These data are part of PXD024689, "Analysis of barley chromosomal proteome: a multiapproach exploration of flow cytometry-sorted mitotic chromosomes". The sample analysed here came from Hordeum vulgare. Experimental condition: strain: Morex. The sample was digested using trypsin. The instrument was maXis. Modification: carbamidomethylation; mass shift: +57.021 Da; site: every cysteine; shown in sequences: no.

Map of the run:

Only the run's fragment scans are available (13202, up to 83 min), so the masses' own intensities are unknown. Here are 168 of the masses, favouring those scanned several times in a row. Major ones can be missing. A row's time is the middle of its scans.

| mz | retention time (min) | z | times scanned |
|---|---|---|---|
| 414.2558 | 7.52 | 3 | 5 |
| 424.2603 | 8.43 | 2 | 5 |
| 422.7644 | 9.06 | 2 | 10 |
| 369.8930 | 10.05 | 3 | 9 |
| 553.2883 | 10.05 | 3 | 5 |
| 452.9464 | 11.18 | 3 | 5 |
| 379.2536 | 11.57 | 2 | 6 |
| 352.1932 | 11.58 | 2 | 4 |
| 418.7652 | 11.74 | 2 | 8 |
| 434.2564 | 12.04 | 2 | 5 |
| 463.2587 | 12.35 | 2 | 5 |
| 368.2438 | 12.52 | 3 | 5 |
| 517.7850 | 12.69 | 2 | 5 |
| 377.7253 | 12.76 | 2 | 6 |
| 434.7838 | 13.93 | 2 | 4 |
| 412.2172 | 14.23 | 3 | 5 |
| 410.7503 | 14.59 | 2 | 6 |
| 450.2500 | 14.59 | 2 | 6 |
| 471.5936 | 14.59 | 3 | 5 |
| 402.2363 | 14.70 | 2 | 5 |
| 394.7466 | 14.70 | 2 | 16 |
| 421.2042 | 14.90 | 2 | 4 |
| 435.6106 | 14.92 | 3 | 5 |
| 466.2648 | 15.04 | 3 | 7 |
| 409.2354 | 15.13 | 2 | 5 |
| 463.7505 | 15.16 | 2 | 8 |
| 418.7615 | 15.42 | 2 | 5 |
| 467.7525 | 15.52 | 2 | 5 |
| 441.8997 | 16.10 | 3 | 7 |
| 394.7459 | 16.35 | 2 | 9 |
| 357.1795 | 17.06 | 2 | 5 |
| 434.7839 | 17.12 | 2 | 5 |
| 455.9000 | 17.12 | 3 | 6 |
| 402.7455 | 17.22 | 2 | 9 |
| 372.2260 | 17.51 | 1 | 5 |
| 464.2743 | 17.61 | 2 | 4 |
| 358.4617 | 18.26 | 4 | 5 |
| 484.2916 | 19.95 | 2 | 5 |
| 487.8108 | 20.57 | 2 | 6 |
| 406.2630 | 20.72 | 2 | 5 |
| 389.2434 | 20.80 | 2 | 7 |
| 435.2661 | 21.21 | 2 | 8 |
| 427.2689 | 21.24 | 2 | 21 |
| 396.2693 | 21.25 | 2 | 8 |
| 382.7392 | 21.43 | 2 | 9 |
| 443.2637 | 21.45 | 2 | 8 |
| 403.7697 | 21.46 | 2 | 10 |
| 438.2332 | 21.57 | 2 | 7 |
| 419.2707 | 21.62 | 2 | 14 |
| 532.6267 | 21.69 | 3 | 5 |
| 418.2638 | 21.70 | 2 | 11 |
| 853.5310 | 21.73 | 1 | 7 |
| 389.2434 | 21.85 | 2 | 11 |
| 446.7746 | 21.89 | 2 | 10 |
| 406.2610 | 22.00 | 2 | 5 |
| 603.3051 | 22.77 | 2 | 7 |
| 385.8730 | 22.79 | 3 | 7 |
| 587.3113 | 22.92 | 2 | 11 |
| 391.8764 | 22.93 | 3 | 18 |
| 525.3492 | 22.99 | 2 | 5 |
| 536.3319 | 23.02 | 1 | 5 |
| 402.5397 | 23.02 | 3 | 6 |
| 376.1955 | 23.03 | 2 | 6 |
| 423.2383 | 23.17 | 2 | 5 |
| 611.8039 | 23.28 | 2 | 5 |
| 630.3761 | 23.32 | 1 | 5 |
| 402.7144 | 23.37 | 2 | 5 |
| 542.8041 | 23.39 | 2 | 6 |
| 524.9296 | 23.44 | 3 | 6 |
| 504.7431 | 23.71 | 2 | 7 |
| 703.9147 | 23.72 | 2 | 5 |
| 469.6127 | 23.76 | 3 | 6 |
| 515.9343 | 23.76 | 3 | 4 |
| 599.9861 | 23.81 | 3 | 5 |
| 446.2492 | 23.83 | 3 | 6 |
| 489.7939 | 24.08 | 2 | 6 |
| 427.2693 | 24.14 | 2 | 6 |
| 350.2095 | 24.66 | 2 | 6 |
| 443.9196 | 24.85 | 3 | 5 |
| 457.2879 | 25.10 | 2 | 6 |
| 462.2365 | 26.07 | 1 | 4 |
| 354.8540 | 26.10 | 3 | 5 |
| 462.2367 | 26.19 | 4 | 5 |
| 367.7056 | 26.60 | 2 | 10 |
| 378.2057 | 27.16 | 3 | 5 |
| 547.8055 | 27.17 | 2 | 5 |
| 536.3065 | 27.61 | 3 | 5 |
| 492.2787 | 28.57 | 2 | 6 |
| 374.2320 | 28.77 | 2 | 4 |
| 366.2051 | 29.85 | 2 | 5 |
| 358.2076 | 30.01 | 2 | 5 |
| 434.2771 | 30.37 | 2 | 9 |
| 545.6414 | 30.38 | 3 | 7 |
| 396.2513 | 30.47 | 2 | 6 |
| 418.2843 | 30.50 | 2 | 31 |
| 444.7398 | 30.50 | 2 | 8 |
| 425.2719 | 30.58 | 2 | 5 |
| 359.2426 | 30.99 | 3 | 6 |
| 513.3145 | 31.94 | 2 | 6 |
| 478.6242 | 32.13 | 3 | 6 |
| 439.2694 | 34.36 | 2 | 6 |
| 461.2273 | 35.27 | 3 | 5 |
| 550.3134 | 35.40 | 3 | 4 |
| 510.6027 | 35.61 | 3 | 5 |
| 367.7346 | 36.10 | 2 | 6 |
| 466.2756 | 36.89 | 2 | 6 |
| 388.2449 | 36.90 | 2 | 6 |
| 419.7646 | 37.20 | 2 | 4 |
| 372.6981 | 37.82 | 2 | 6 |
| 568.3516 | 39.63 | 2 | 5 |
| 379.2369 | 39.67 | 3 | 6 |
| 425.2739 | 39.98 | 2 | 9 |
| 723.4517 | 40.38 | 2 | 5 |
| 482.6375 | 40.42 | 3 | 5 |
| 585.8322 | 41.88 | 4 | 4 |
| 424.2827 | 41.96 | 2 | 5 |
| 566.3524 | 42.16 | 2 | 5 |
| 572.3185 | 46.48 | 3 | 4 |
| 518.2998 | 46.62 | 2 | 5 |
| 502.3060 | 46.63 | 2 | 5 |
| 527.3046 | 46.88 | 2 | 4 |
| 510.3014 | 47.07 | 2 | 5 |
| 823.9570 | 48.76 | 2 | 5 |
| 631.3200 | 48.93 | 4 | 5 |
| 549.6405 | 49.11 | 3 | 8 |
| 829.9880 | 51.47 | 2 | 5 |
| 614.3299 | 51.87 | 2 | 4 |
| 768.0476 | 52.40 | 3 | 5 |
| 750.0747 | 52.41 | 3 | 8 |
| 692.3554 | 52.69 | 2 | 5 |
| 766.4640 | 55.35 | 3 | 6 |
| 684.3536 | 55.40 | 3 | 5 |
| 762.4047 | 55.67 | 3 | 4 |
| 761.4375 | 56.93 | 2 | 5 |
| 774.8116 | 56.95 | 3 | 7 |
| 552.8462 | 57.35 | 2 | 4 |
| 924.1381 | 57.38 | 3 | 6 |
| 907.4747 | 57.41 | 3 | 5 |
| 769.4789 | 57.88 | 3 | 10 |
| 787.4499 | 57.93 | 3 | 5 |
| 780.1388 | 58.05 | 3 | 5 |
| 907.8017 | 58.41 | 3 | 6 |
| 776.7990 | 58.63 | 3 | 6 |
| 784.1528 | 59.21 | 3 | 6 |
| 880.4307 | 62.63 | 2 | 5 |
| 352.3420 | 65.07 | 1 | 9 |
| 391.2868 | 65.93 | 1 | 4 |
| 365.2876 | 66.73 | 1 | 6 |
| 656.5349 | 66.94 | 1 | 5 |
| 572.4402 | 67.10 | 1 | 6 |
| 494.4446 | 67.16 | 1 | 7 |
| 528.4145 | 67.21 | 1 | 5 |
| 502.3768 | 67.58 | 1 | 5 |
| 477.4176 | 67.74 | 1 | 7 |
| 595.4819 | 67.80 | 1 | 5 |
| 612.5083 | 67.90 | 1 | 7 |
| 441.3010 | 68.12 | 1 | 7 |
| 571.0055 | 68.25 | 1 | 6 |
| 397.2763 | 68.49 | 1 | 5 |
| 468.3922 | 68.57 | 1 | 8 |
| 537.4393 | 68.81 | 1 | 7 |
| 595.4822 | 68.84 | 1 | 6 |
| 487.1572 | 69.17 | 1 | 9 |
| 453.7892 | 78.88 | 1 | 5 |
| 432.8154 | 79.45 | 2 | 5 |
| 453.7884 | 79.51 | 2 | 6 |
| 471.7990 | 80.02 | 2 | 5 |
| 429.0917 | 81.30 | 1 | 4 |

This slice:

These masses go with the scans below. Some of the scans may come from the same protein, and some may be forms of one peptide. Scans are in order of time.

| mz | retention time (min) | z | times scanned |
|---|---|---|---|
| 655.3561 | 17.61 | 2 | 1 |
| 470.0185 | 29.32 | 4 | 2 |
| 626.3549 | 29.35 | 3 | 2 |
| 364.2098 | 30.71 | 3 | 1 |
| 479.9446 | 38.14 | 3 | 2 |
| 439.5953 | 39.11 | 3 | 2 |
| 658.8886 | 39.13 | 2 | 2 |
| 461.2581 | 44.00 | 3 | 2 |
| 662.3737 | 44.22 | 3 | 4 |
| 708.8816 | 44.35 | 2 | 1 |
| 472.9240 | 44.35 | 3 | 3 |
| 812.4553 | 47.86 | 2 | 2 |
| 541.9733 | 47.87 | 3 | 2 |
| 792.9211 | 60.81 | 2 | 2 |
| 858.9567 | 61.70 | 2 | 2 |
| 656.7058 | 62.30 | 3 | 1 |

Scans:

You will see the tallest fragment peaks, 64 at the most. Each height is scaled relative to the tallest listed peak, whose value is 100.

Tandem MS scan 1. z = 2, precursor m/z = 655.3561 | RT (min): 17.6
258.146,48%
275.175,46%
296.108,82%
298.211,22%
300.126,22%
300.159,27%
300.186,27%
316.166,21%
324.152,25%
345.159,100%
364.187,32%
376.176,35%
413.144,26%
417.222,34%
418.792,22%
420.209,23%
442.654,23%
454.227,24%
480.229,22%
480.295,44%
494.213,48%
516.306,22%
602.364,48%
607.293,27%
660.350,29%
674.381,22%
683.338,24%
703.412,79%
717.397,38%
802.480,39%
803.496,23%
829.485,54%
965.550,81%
Interpretation: IACYVTIRGEK - 90%
Fragment assignments: 258.146 -> y2-H2O+, 345.159 -> b3+, 364.187 -> internal YVT, 602.364 -> y5+, 607.293 -> b5+, 703.412 -> y6+, 802.480 -> y7+, 965.550 -> y8+

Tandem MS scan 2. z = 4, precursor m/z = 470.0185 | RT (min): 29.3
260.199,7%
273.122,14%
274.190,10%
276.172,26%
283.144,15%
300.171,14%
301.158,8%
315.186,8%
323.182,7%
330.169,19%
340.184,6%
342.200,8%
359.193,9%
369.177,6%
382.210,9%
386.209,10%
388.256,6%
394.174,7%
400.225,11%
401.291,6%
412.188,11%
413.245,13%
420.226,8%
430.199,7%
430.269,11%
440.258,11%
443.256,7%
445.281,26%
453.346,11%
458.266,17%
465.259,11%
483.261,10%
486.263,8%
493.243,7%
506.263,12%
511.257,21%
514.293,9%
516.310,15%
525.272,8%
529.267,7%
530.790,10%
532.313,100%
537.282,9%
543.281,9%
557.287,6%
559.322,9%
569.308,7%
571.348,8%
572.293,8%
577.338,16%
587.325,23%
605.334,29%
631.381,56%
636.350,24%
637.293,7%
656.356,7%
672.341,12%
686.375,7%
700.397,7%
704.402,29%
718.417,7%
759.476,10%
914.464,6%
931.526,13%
Interpretation: VFKTEVLEGDKVSGQLK - 99%
Fragment assignments: 260.199 -> y2+, 273.122 -> internal SGQ, 330.169 -> internal TEV, 359.193 -> internal KTE, 388.256 -> y3+, 400.225 -> internal GDKV, 430.199 -> internal EGDK, 443.256 -> internal TEVL, 445.281 -> y4+, 458.266 -> internal KTEV, 465.259 -> b8-NH3++, 506.263 -> internal FKTE, 530.790 -> y10++, 532.313 -> y5+, 577.338 -> a5+, 587.325 -> y11++, 605.334 -> b5+, 631.381 -> y6+, 704.402 -> b6+, 759.476 -> y7+, 931.526 -> y9+

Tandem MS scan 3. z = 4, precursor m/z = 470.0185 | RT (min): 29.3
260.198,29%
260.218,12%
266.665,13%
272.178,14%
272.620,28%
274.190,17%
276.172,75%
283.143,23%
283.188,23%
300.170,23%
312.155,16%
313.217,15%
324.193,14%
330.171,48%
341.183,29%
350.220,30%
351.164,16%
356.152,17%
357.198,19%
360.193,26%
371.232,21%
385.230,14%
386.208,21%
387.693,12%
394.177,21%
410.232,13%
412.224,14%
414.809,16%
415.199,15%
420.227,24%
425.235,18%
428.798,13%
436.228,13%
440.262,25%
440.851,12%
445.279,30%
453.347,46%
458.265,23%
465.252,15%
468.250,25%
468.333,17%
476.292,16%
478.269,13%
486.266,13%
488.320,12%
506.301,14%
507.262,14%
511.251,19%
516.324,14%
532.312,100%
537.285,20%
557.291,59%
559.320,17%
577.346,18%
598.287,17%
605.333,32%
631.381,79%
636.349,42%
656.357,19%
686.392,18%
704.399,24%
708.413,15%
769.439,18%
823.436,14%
Same precursor as scan 2 and at about the same time. The peaks in common include scan 2's b5+, b6+, y2+, y4+, y5+ and y6+.
Interpretation: VFKTEVLEGDKVSGQLK - 90%
Fragment assignments: 260.198 -> y2+, 371.232 -> y3-NH3+, 386.208 -> internal SGQL, 445.279 -> y4+, 458.265 -> internal KTEV, 465.252 -> b8-NH3++, 476.292 -> b4+, 532.312 -> y5+, 605.333 -> b5+, 631.381 -> y6+, 686.392 -> b6-H2O+, 704.399 -> b6+

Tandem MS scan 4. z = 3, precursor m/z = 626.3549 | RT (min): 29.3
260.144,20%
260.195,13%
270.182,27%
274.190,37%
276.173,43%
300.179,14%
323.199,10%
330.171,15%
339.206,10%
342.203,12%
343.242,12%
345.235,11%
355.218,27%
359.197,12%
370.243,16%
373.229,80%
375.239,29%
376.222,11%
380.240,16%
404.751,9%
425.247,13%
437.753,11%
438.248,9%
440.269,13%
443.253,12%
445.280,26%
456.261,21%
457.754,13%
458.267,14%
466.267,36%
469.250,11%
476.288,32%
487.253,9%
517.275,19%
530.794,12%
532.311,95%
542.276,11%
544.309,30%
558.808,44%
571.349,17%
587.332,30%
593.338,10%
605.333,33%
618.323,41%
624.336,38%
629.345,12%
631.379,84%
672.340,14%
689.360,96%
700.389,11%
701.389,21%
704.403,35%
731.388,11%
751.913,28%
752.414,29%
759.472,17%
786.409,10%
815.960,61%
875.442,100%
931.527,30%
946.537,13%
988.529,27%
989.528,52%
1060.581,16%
Same neutral mass as scan 2, at another charge and at about the same time. Recurring here: that scan's y2+, y4+, y5+, y6+, y7+, y9+, y10++ and y11++.
Interpretation: VFKTEVLEGDKVSGQLK - 99%
Fragment assignments: 260.195 -> y2+, 342.203 -> internal EVL, 359.197 -> internal KTE, 375.239 -> b3+, 380.240 -> y7++, 437.753 -> y8++, 443.253 -> internal TEVL, 445.280 -> y4+, 457.754 -> y9-NH3++, 458.267 -> internal KTEV, 466.267 -> y9++, 476.288 -> b4+, 530.794 -> y10++, 532.311 -> y5+, 544.309 -> y15+++, 587.332 -> y11++, 605.333 -> b5+, 631.379 -> y6+, 701.389 -> y13++, 704.403 -> b6+, 751.913 -> y14++, 752.414 -> y14++ iso1, 759.472 -> y7+, 815.960 -> y15++, 931.527 -> y9+, 946.537 -> b8+, 1060.581 -> y10+

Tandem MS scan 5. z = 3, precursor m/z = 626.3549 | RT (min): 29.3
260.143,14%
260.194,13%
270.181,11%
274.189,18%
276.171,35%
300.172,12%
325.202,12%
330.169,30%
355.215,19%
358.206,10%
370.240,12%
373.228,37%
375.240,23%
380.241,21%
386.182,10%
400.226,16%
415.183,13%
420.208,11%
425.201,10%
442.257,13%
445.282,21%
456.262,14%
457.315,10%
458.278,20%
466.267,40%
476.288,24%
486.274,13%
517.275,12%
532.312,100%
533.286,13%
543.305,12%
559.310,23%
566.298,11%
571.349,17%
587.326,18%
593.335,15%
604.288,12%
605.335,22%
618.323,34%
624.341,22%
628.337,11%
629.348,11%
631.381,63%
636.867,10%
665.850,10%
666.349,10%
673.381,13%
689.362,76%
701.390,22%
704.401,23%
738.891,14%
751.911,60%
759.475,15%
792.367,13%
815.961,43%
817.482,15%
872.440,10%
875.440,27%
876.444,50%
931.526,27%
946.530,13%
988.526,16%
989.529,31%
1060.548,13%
The same precursor as scan 4 and at about the same time. Recurring here: scan 4's y7+, y7++, y9+, y9++, y11++, y13++, y14++ and y15++.
Interpretation: VFKTEVLEGDKVSGQLK - 99%
Fragment assignments: 260.194 -> y2+, 276.171 -> internal FK, 330.169 -> internal TEV, 375.240 -> b3+, 380.241 -> y7++, 415.183 -> internal LEGD, 445.282 -> y4+, 458.278 -> b4-H2O+, 466.267 -> y9++, 476.288 -> b4+, 532.312 -> y5+, 587.326 -> y11++, 593.335 -> y16+++, 605.335 -> b5+, 631.381 -> y6+, 636.867 -> y12++, 673.381 -> b12++, 701.390 -> y13++, 704.401 -> b6+, 751.911 -> y14++, 759.475 -> y7+, 815.961 -> y15++, 817.482 -> b7+, 931.526 -> y9+, 946.530 -> b8+

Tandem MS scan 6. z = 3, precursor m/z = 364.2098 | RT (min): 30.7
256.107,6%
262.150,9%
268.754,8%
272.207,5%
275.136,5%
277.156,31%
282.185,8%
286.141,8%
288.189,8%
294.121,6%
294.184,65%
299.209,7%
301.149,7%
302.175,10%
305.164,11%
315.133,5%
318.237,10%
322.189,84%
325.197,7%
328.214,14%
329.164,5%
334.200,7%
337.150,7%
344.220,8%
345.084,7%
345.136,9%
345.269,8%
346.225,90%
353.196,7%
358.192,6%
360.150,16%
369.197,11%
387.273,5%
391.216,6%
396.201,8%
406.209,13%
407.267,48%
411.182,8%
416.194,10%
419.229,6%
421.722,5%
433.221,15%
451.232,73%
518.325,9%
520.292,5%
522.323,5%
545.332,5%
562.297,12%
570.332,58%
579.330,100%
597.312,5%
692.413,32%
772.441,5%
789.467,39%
Interpretation: MAVPIKEFR - 99%
Fragment assignments: 305.164 -> y2-NH3+, 322.189 -> y2+, 433.221 -> y3-H2O+, 451.232 -> y3+, 562.297 -> y4-NH3+, 579.330 -> y4+, 692.413 -> y5+, 772.441 -> y6-NH3+, 789.467 -> y6+

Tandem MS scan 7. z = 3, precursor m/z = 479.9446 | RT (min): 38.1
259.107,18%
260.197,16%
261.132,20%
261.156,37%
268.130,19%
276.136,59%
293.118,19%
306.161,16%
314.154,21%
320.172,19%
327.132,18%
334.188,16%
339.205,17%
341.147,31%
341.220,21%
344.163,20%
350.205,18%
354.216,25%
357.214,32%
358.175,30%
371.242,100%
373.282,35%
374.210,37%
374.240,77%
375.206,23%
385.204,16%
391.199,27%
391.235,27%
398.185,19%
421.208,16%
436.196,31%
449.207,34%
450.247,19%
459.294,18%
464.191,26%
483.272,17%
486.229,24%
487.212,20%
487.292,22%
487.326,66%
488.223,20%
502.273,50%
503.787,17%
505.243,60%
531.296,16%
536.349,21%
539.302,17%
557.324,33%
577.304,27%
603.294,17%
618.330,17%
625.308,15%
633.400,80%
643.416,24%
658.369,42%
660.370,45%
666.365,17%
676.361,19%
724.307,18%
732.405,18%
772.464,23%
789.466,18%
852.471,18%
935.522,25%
Interpretation: FQVKYEGVILNK - 99%
Fragment assignments: 259.107 -> b2-NH3+, 261.156 -> y2+, 276.136 -> b2+, 341.220 -> internal ILN, 357.214 -> y3-NH3+, 358.175 -> b3-NH3+, 374.240 -> y3+, 375.206 -> b3+, 391.235 -> internal VKY, 421.208 -> internal KYE, 449.207 -> internal YEGV, 487.326 -> y4+, 643.416 -> y6+, 666.365 -> b5+, 772.464 -> y7+, 935.522 -> y8+

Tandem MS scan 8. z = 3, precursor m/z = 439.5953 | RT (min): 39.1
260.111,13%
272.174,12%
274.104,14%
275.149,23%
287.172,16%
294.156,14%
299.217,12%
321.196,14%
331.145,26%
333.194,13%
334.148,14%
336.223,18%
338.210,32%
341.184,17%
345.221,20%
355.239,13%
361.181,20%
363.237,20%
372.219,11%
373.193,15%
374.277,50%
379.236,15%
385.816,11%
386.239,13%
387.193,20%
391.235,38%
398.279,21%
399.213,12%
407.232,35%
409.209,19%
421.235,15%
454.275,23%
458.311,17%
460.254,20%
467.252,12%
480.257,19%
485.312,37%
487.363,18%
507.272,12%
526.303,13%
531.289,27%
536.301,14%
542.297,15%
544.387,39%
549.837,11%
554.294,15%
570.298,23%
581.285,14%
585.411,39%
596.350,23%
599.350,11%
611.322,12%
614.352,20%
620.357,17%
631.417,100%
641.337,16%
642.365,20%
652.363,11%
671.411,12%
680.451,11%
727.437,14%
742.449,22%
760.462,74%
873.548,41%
Interpretation: AMQLLESGLKVK - 99%
Fragment assignments: 274.104 -> internal ESG, 331.145 -> b3+, 355.239 -> internal QLL, 372.219 -> y7-NH3++, 373.193 -> internal MQL, 374.277 -> y3+, 386.239 -> internal SGLK, 398.279 -> internal GLKV, 487.363 -> y4+, 536.301 -> b10++, 544.387 -> y5+, 631.417 -> y6+, 742.449 -> y7-H2O+, 760.462 -> y7+, 873.548 -> y8+

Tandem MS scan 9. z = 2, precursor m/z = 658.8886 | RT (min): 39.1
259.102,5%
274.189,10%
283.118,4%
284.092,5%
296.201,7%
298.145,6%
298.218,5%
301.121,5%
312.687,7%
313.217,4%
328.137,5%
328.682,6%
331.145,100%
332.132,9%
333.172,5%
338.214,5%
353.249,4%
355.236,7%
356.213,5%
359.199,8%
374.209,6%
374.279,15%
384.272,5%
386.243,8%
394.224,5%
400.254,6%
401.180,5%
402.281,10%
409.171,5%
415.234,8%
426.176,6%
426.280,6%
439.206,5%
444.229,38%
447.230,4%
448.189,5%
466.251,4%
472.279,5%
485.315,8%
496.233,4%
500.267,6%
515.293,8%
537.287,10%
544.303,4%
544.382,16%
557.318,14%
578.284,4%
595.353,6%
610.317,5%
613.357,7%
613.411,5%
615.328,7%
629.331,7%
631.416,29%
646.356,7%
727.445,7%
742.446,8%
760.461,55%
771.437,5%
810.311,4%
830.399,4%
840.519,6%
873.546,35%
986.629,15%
Same neutral mass as scan 8, in a different charge state and at about the same time. The peaks in common include that scan's b3+, y3+, y5+, y6+, y7+ and y8+.
Interpretation: AMQLLESGLKVK - 99%
Fragment assignments: 331.145 -> b3+, 355.236 -> internal QLL, 374.279 -> y3+, 386.243 -> internal SGLK, 444.229 -> b4+, 544.382 -> y5+, 557.318 -> b5+, 613.411 -> y6-H2O+, 631.416 -> y6+, 742.446 -> y7-H2O+, 760.461 -> y7+, 873.546 -> y8+, 986.629 -> y9+

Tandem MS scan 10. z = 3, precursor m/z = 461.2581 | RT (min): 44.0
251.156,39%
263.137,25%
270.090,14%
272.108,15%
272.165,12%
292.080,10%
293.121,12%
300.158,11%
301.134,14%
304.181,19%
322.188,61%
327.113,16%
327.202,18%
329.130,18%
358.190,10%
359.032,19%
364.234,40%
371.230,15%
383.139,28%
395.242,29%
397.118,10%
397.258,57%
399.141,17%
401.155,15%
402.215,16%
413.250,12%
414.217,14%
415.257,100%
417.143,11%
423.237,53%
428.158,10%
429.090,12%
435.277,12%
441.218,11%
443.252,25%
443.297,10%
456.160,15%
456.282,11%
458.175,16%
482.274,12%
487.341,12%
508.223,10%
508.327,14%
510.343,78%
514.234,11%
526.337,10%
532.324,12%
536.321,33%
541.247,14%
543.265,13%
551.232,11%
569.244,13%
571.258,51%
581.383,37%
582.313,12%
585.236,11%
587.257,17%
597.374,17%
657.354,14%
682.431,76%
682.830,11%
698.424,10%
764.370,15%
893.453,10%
Interpretation: unidentified

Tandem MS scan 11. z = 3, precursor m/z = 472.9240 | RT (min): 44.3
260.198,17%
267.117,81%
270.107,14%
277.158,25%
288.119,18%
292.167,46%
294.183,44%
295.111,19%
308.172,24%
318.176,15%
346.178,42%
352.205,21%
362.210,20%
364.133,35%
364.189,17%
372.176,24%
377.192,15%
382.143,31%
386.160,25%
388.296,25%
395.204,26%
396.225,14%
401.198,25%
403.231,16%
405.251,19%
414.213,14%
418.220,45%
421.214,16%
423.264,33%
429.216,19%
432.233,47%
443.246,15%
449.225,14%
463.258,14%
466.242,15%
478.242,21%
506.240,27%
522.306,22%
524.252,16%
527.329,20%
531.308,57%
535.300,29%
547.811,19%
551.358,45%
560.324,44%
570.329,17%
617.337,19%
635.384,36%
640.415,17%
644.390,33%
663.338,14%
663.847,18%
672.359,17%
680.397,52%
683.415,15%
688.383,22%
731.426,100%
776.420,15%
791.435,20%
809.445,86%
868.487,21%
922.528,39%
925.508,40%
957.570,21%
Interpretation: MYSLIEEYKLK - 99%
Fragment assignments: 260.198 -> y2+, 267.117 -> a2+, 295.111 -> b2+, 346.178 -> internal YSL-H2O, 364.133 -> b3-H2O+, 364.189 -> internal YSL, 372.176 -> internal IEE, 382.143 -> b3+, 388.296 -> y3+, 396.225 -> y6-H2O++, 405.251 -> internal YKL, 551.358 -> y4+, 680.397 -> y5+, 791.435 -> y6-H2O+, 809.445 -> y6+, 922.528 -> y7+

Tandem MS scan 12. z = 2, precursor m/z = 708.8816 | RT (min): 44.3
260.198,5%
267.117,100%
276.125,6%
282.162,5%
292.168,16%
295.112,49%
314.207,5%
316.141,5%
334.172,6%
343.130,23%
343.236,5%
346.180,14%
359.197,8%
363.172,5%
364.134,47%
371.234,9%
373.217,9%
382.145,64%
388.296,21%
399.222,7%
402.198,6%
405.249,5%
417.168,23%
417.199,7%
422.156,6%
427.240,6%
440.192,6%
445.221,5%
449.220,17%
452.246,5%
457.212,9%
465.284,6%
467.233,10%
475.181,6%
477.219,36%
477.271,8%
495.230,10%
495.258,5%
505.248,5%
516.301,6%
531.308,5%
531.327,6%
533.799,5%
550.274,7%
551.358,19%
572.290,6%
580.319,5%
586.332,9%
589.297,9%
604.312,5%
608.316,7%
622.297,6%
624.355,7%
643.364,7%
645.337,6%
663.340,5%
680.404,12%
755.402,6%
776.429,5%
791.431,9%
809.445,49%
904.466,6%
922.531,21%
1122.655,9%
Same neutral mass as scan 11, in a different charge state and at about the same time. Recurring here: scan 11's b2+, b3+, y2+, y3+, y4+, y5+, y6+ and y7+.
Interpretation: MYSLIEEYKLK - 99%
Fragment assignments: 260.198 -> y2+, 267.117 -> a2+, 292.168 -> internal YK, 295.112 -> b2+, 314.207 -> internal SLI, 364.134 -> b3-H2O+, 382.145 -> b3+, 388.296 -> y3+, 405.249 -> internal YKL, 422.156 -> internal EEY, 467.233 -> a4+, 477.219 -> b4-H2O+, 477.271 -> internal YSLI, 495.230 -> b4+, 551.358 -> y4+, 580.319 -> a5+, 608.316 -> b5+, 643.364 -> y10++, 680.404 -> y5+, 791.431 -> y6-H2O+, 809.445 -> y6+, 922.531 -> y7+, 1122.655 -> y9+

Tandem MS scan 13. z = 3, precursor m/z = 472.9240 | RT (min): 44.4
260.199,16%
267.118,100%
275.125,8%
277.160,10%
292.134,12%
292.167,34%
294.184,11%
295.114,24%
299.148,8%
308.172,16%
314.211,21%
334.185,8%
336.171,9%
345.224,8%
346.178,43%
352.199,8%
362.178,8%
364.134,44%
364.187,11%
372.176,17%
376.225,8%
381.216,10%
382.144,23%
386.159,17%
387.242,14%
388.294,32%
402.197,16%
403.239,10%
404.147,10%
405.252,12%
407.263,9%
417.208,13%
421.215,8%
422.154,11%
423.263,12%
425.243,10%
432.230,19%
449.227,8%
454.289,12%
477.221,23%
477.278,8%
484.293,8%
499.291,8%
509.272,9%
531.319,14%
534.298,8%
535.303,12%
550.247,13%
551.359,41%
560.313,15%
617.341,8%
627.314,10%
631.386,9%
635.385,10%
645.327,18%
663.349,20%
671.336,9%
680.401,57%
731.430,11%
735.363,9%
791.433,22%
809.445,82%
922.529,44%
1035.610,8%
The same precursor as scan 11 and at about the same time. The peaks in common include scan 11's b2+, b3+, y2+, y3+, y4+, y5+, y6+ and y7+.
Interpretation: MYSLIEEYKLK - 99%
Fragment assignments: 260.199 -> y2+, 267.118 -> a2+, 292.167 -> internal YK, 295.114 -> b2+, 314.211 -> internal SLI, 346.178 -> internal YSL-H2O, 364.134 -> b3-H2O+, 364.187 -> internal YSL, 372.176 -> internal IEE, 382.144 -> b3+, 388.294 -> y3+, 405.252 -> internal YKL, 477.221 -> b4-H2O+, 534.298 -> internal EYKL, 551.359 -> y4+, 627.314 -> b10-NH3++, 680.401 -> y5+, 791.433 -> y6-H2O+, 809.445 -> y6+, 922.529 -> y7+, 1035.610 -> y8+

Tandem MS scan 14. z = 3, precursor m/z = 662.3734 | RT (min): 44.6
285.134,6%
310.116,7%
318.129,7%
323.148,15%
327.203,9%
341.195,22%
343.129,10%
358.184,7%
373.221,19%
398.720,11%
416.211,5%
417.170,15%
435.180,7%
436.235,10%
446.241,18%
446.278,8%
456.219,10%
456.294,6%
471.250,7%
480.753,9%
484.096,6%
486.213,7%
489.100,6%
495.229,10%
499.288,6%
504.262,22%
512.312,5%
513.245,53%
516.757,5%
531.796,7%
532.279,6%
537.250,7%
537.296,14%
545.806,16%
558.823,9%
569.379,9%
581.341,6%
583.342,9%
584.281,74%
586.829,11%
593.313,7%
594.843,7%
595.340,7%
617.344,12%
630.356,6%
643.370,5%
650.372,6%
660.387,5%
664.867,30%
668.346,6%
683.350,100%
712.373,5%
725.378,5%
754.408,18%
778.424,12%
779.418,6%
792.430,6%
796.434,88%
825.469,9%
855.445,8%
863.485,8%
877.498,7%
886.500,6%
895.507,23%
Interpretation: NAHLKDLANLVIVAGDHGK - 99%
Fragment assignments: 310.116 -> internal GDH, 323.148 -> b3+, 327.203 -> internal NLV, 341.195 -> y3+, 398.720 -> y8++, 436.235 -> b4+, 456.219 -> y4+, 480.753 -> b9-NH3++, 495.229 -> y5-H2O+, 513.245 -> y5+, 537.296 -> b10-NH3++, 545.806 -> b10++, 584.281 -> y6+, 586.829 -> b11-NH3++, 595.340 -> b11++, 643.370 -> b12-NH3++, 683.350 -> y7+, 778.424 -> y8-H2O+, 792.430 -> b7+, 796.434 -> y8+, 863.485 -> b8+, 877.498 -> y9-H2O+, 895.507 -> y9+

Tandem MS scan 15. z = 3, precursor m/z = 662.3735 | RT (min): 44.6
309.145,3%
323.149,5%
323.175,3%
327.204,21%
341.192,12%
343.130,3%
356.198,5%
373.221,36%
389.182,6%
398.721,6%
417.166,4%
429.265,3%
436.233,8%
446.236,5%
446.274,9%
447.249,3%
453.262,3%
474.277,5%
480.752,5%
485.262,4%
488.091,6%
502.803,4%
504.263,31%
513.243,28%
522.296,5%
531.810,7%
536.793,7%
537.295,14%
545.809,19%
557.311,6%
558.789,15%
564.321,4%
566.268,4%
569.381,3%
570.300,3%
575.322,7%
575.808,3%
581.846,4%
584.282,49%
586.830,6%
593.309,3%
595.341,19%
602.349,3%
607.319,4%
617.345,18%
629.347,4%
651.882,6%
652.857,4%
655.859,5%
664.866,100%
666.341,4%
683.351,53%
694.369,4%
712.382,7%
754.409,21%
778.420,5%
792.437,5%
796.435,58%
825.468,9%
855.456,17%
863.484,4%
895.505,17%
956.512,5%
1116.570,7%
Same precursor as scan 14 and at about the same time. The peaks in common include that scan's b11++, y3+, y5+, y6+, y7+, y8+, y8++ and y9+.
Interpretation: NAHLKDLANLVIVAGDHGK - 99%
Fragment assignments: 323.149 -> b3+, 327.204 -> internal NLV, 341.192 -> y3+, 398.721 -> y8++, 436.233 -> b4+, 480.752 -> b9-NH3++, 513.243 -> y5+, 536.793 -> b10-H2O++, 537.295 -> b10-NH3++, 545.809 -> b10++, 564.321 -> b5+, 566.268 -> y6-H2O+, 584.282 -> y6+, 586.830 -> b11-NH3++, 595.341 -> b11++, 651.882 -> b12++, 683.351 -> y7+, 778.420 -> y8-H2O+, 792.437 -> b7+, 796.435 -> y8+, 863.484 -> b8+, 895.505 -> y9+

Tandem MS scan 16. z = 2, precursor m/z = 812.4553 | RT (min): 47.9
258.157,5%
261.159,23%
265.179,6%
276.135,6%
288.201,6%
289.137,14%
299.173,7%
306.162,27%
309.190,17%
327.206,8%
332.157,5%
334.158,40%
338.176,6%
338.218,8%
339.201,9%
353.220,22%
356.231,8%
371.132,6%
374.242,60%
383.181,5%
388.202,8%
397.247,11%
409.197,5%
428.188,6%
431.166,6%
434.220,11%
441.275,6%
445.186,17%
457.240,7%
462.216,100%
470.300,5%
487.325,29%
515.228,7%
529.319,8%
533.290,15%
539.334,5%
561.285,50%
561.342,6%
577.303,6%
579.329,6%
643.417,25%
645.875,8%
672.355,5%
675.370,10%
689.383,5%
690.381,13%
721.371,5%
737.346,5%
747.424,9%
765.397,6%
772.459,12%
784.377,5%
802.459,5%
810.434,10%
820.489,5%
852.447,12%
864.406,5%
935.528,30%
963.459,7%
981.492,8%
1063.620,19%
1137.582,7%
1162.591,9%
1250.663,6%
Compared with scan 7, this peptide measures about 186.08 Da heavier. The peaks in common include that scan's y2+, y3+, y4+, y6+, y7+ and y8+. Shifted by that mass: that scan's b2+ to 462.216 (b3+ here), b3+ to 561.285 (b4+ here), b5+ to 852.447 (b6+ here).
Interpretation: WFQVKYEGVILNK - 99%
Fragment assignments: 261.159 -> y2+, 276.135 -> internal FQ, 306.162 -> a2+, 334.158 -> b2+, 356.231 -> y3-H2O+, 374.242 -> y3+, 434.220 -> a3+, 445.186 -> b3-NH3+, 462.216 -> b3+, 470.300 -> y4-NH3+, 487.325 -> y4+, 533.290 -> a4+, 561.285 -> b4+, 643.417 -> y6+, 645.875 -> y11++, 672.355 -> b5-NH3+, 689.383 -> b5+, 772.459 -> y7+, 852.447 -> b6+, 935.528 -> y8+, 981.492 -> b7+, 1063.620 -> y9+, 1137.582 -> b9+, 1250.663 -> b10+

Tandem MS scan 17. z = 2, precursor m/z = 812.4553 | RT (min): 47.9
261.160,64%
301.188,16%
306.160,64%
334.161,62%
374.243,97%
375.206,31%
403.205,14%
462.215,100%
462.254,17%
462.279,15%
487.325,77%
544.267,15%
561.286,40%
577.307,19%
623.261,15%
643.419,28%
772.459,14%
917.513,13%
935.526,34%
The same precursor as scan 16 and at about the same time. The peaks in common include that scan's b3+, b4+, y2+, y3+, y4+, y6+, y7+ and y8+.
Interpretation: WFQVKYEGVILNK - 99%
Fragment assignments: 261.160 -> y2+, 306.160 -> a2+, 334.161 -> b2+, 374.243 -> y3+, 375.206 -> internal FQV, 462.215 -> b3+, 487.325 -> y4+, 544.267 -> b4-NH3+, 561.286 -> b4+, 643.419 -> y6+, 772.459 -> y7+, 917.513 -> y8-H2O+, 935.526 -> y8+

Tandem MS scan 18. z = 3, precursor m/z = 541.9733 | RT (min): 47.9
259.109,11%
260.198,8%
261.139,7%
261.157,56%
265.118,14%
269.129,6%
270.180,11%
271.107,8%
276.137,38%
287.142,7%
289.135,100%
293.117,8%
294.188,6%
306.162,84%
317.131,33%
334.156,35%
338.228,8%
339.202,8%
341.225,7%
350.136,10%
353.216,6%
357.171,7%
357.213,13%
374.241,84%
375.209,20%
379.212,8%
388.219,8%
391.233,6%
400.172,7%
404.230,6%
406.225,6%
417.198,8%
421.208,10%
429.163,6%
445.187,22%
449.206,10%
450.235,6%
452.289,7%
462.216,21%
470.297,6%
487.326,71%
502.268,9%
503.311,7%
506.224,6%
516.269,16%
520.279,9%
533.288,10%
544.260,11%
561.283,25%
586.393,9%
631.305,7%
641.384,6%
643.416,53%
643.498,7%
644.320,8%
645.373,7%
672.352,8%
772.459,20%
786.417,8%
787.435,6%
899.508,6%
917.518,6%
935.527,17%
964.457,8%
Same neutral mass as scan 16, in a different charge state and at about the same time. The peaks in common include that scan's b3+, b4+, y2+, y3+, y4+, y6+, y7+ and y8+.
Interpretation: WFQVKYEGVILNK - 99%
Fragment assignments: 261.157 -> y2+, 270.180 -> internal GVI, 276.137 -> internal FQ, 306.162 -> a2+, 334.156 -> b2+, 350.136 -> internal YEG, 357.213 -> y3-NH3+, 374.241 -> y3+, 391.233 -> internal VKY, 421.208 -> internal KYE, 445.187 -> b3-NH3+, 449.206 -> internal YEGV, 462.216 -> b3+, 470.297 -> y4-NH3+, 487.326 -> y4+, 520.279 -> internal VKYE, 533.288 -> a4+, 544.260 -> b4-NH3+, 561.283 -> b4+, 586.393 -> y5+, 643.416 -> y6+, 672.352 -> b5-NH3+, 772.459 -> y7+, 917.518 -> y8-H2O+, 935.527 -> y8+, 964.457 -> b7-NH3+

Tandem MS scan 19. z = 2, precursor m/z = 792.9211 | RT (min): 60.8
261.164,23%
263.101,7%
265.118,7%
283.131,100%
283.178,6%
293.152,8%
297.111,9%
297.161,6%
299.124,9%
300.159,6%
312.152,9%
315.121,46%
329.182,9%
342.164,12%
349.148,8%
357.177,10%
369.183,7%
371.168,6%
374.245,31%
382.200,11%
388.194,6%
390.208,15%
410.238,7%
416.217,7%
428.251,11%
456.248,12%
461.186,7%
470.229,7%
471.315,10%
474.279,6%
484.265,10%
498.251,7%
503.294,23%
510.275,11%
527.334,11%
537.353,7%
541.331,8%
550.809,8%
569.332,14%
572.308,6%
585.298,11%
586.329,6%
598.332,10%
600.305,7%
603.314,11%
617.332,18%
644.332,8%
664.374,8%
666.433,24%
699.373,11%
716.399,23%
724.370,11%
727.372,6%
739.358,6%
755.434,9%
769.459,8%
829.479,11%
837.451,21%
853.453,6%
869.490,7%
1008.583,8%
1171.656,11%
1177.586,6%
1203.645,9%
Interpretation: unknown

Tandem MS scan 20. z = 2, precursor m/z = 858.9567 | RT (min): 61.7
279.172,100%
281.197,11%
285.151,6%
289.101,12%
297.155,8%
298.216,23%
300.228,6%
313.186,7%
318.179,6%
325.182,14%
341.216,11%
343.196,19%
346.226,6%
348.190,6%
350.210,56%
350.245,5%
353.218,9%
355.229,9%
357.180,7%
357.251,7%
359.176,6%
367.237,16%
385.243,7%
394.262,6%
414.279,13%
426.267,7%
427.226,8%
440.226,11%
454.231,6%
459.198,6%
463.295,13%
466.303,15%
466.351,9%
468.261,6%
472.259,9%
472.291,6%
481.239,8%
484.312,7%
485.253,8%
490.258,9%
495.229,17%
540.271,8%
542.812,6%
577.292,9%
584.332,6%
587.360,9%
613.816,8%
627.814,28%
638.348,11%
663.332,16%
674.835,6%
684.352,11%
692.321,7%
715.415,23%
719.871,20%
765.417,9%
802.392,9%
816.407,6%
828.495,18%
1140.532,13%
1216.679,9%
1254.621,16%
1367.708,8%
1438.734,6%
Interpretation: LGATFSSHPNELIALF - 65%
Fragment assignments: 279.172 -> y2+, 298.216 -> internal LIA, 325.182 -> b4-H2O+, 343.196 -> b4+, 350.210 -> y3+, 357.180 -> internal NEL, 454.231 -> internal PNEL, 459.198 -> internal FSSH, 463.295 -> y4+, 472.259 -> b5-H2O+, 490.258 -> b5+, 577.292 -> b6+, 627.814 -> b12++, 638.348 -> internal PNELIA, 684.352 -> b13++, 719.871 -> b14++, 1254.621 -> b12+, 1367.708 -> b13+, 1438.734 -> b14+

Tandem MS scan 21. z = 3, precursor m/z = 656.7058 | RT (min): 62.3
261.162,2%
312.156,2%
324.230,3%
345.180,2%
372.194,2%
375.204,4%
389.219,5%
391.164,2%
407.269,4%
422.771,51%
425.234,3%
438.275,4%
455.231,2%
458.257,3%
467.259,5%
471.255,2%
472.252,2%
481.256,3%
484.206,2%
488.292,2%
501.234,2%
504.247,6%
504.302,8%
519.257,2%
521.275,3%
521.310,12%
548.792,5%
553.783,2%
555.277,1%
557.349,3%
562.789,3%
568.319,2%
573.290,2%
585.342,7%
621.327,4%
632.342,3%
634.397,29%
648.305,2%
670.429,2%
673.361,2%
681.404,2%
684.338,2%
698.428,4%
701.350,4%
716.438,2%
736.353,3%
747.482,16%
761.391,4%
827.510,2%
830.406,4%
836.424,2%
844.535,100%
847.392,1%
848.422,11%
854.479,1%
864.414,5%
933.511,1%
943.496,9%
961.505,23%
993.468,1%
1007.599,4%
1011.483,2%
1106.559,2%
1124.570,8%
Interpretation: LFQDKESLYPLLNFLK - 99%
Fragment assignments: 261.162 -> b2+, 324.230 -> internal PLL, 345.180 -> internal KES, 372.194 -> b3-NH3+, 375.204 -> internal LNF, 389.219 -> b3+, 391.164 -> internal FQD, 407.269 -> y3+, 422.771 -> y7++, 438.275 -> internal PLLN, 472.252 -> b8-H2O++, 481.256 -> b8++, 488.292 -> internal LLNF, 501.234 -> internal QDKE, 504.247 -> b4+, 504.302 -> y8++, 519.257 -> internal FQDK, 521.310 -> y4+, 553.783 -> b9-H2O++, 562.789 -> b9++, 585.342 -> internal PLLNF, 632.342 -> b5+, 634.397 -> y5+, 698.428 -> internal PLLNFL, 747.482 -> y6+, 761.391 -> b6+, 827.510 -> y7-NH3+, 830.406 -> b7-H2O+, 844.535 -> y7+, 848.422 -> b7+, 854.479 -> y14++, 933.511 -> a8+, 943.496 -> b8-H2O+, 961.505 -> b8+, 1007.599 -> y8+, 1106.559 -> b9-H2O+, 1124.570 -> b9+

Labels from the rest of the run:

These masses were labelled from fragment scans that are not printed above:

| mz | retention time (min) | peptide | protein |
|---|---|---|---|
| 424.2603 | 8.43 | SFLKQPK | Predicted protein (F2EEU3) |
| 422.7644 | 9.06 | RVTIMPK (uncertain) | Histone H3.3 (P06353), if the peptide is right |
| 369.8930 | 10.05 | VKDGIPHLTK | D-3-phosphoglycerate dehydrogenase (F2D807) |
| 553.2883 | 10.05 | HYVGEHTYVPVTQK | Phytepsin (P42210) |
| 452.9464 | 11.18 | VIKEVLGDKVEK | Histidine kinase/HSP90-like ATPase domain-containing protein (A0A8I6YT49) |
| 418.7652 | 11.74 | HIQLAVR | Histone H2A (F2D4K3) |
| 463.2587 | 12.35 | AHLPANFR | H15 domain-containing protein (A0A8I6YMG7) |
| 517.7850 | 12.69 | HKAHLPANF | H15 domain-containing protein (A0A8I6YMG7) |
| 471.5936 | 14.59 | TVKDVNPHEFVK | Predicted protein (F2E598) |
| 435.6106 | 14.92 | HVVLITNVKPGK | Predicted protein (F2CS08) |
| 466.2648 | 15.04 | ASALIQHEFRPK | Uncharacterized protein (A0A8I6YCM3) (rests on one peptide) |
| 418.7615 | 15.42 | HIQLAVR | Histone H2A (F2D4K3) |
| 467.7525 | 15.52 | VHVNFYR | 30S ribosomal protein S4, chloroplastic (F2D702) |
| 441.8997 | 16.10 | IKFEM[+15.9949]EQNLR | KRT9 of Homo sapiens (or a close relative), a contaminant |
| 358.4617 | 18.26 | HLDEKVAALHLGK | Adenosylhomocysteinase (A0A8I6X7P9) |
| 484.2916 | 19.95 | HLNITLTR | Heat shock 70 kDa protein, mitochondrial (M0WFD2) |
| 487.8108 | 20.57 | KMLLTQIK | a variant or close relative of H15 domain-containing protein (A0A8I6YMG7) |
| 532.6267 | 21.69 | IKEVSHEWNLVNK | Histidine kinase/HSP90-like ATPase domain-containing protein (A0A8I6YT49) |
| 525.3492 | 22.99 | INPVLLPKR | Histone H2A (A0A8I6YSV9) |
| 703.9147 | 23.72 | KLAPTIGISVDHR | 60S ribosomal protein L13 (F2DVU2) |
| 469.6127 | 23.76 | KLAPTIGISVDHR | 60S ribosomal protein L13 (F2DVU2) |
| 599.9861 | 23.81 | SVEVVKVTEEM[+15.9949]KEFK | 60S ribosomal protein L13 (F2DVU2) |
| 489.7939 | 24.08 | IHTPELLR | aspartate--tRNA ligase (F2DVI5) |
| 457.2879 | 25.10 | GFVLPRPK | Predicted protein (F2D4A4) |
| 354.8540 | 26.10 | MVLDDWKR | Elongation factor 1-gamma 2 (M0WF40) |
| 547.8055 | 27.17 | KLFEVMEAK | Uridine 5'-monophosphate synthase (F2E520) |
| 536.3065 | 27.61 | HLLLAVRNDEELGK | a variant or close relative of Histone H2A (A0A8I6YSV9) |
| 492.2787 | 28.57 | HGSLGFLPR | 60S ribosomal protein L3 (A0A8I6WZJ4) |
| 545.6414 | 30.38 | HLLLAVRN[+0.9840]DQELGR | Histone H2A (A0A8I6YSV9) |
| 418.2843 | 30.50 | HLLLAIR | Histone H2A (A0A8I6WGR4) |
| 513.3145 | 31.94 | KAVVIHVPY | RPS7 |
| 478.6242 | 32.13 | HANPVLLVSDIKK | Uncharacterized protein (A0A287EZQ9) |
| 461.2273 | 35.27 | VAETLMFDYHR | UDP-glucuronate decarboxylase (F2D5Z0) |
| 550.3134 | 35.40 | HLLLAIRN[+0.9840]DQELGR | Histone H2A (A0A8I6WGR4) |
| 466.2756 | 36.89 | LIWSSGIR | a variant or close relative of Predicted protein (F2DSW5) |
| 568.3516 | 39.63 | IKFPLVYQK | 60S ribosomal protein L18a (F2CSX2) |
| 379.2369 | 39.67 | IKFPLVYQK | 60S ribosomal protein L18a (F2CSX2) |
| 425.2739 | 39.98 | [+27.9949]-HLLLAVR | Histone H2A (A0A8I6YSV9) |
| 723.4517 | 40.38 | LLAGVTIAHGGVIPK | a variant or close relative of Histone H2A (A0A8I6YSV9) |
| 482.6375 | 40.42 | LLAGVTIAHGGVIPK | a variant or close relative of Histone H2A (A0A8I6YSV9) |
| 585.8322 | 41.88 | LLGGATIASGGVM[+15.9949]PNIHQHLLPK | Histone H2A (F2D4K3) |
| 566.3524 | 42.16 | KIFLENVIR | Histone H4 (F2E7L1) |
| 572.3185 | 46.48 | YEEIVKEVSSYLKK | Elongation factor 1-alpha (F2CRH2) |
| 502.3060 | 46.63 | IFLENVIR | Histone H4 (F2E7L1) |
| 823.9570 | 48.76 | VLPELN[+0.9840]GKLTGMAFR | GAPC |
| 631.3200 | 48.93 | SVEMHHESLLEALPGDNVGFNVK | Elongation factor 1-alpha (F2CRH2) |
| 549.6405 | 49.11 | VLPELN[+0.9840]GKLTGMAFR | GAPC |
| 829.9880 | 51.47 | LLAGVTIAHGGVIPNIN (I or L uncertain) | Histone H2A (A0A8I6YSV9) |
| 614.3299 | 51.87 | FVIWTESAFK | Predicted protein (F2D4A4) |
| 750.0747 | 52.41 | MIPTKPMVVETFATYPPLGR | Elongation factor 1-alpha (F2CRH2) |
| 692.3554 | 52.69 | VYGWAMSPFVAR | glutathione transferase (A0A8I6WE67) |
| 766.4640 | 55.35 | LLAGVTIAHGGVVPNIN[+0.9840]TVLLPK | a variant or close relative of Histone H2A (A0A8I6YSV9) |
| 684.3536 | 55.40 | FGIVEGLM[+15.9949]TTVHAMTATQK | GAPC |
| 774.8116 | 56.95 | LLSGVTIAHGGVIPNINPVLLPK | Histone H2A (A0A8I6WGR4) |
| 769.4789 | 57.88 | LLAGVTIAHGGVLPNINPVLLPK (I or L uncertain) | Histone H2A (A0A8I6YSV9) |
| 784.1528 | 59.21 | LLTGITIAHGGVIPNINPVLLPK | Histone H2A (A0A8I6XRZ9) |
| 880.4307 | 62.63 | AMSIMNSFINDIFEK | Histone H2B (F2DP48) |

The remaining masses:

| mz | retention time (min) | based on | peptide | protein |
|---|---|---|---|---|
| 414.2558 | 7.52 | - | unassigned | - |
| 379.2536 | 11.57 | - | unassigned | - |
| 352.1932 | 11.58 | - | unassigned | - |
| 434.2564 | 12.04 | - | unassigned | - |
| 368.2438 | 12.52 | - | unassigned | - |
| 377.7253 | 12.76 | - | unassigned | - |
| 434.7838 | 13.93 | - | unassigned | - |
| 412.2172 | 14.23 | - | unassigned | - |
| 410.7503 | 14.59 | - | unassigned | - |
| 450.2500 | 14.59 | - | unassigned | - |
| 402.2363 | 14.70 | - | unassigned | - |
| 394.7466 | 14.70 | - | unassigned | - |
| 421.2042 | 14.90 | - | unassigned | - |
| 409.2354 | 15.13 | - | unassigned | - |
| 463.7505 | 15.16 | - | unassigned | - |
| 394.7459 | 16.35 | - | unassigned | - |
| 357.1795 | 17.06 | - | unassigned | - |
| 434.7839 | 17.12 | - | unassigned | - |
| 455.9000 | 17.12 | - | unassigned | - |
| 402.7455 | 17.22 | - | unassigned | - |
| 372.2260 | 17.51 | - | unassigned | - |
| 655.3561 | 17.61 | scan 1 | IACYVTIRGEK | Predicted protein (F2CR61) |
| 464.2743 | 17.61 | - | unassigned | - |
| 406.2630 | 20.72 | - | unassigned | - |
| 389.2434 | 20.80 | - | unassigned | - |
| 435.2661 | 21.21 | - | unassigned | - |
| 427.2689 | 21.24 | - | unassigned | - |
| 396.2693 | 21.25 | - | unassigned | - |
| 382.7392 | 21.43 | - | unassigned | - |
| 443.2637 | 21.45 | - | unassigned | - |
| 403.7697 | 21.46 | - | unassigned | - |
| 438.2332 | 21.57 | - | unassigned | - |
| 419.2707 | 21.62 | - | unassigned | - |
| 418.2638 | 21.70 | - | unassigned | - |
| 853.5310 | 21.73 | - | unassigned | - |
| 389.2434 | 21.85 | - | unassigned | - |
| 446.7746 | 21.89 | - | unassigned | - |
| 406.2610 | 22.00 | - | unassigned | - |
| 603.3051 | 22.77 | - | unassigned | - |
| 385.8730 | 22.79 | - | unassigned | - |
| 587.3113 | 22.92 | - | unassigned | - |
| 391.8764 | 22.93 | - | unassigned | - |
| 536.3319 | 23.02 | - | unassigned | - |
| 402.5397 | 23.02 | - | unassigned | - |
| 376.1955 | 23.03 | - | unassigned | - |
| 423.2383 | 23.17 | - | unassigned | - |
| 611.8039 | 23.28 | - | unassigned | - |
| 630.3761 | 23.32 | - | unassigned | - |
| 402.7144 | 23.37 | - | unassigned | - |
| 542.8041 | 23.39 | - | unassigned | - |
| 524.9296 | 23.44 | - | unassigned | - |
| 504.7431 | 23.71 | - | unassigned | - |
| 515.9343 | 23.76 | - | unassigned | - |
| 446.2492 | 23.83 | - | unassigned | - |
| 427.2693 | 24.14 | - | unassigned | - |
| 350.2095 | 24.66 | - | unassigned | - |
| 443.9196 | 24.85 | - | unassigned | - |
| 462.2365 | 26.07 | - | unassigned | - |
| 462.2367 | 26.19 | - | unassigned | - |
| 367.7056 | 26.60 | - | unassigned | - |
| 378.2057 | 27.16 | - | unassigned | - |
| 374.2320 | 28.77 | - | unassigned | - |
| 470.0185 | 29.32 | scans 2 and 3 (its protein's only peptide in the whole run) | VFKTEVLEGDKVSGQLK | Predicted protein (F2DCD3) (rests on one peptide) |
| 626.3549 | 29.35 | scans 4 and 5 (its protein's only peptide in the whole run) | VFKTEVLEGDKVSGQLK | Predicted protein (F2DCD3) (rests on one peptide) |
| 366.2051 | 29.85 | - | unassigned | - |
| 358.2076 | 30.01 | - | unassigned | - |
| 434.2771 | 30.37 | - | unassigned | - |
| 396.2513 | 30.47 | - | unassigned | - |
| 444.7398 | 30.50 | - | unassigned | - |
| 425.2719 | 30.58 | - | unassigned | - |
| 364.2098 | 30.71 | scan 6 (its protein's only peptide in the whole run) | MAVPIKEFR | Intron-binding protein aquarius (A0A8I6Y6M4) (rests on one peptide) |
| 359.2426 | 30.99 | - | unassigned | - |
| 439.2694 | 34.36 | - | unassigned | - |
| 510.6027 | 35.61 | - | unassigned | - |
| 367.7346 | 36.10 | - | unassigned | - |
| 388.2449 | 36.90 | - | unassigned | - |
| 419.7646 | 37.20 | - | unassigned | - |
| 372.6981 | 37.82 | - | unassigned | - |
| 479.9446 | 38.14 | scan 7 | FQVKYEGVILNK | Predicted protein (F2CR61) |
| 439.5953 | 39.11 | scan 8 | AMQLLESGLKVK | Predicted protein (F2CR61) |
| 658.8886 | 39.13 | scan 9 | AMQLLESGLKVK | Predicted protein (F2CR61) |
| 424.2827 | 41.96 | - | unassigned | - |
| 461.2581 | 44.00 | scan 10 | unassigned | - |
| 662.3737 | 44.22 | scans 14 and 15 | NAHLKDLANLVIVAGDHGK | SS1 |
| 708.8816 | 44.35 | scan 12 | MYSLIEEYKLK | SS1 |
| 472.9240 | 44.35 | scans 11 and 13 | MYSLIEEYKLK | SS1 |
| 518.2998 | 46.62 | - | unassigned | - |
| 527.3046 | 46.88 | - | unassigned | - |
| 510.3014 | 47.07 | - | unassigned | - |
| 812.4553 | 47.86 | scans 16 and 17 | WFQVKYEGVILNK | Predicted protein (F2CR61) |
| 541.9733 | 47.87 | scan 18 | WFQVKYEGVILNK | Predicted protein (F2CR61) |
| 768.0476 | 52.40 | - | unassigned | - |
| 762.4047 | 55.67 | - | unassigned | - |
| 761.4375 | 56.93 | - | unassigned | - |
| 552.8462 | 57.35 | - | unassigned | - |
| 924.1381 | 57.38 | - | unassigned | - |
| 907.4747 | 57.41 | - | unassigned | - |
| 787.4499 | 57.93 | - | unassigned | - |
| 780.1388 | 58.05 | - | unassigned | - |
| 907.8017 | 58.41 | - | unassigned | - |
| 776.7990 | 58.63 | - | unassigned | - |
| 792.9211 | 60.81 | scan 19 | unassigned | - |
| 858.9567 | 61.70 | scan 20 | LGATFSSHPNELIALF (uncertain) | SS1, if the peptide is right |
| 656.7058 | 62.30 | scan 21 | LFQDKESLYPLLNFLK | SS1 |
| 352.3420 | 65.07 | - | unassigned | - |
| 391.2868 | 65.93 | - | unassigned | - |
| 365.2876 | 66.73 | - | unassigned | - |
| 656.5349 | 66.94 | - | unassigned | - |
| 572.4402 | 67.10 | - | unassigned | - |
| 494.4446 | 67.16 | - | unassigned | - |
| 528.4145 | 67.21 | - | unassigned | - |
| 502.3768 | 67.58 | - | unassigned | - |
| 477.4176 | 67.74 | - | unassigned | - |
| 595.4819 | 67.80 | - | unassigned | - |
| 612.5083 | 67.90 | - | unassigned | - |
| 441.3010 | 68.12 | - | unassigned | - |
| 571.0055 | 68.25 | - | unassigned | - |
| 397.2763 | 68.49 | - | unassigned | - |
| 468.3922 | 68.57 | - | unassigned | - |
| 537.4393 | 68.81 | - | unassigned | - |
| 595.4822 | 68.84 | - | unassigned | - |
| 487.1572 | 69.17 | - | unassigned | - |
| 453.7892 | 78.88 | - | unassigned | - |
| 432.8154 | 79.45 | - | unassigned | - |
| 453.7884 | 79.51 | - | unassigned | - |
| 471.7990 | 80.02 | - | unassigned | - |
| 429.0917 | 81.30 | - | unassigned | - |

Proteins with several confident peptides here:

- Scans 1, 7, 8, 9, 16, 17 and 18: 4 peptides of Predicted protein (F2CR61). These scans cover residues 67-89 and 164-176 of its 180 residues.
- Scans 11, 12, 13, 14, 15 and 21: 3 peptides of Sucrose synthase 1 (SS1, P31922). These scans cover residues 165-180, 591-609 and 623-633 of its 807 residues. Scan 20 may belong here too.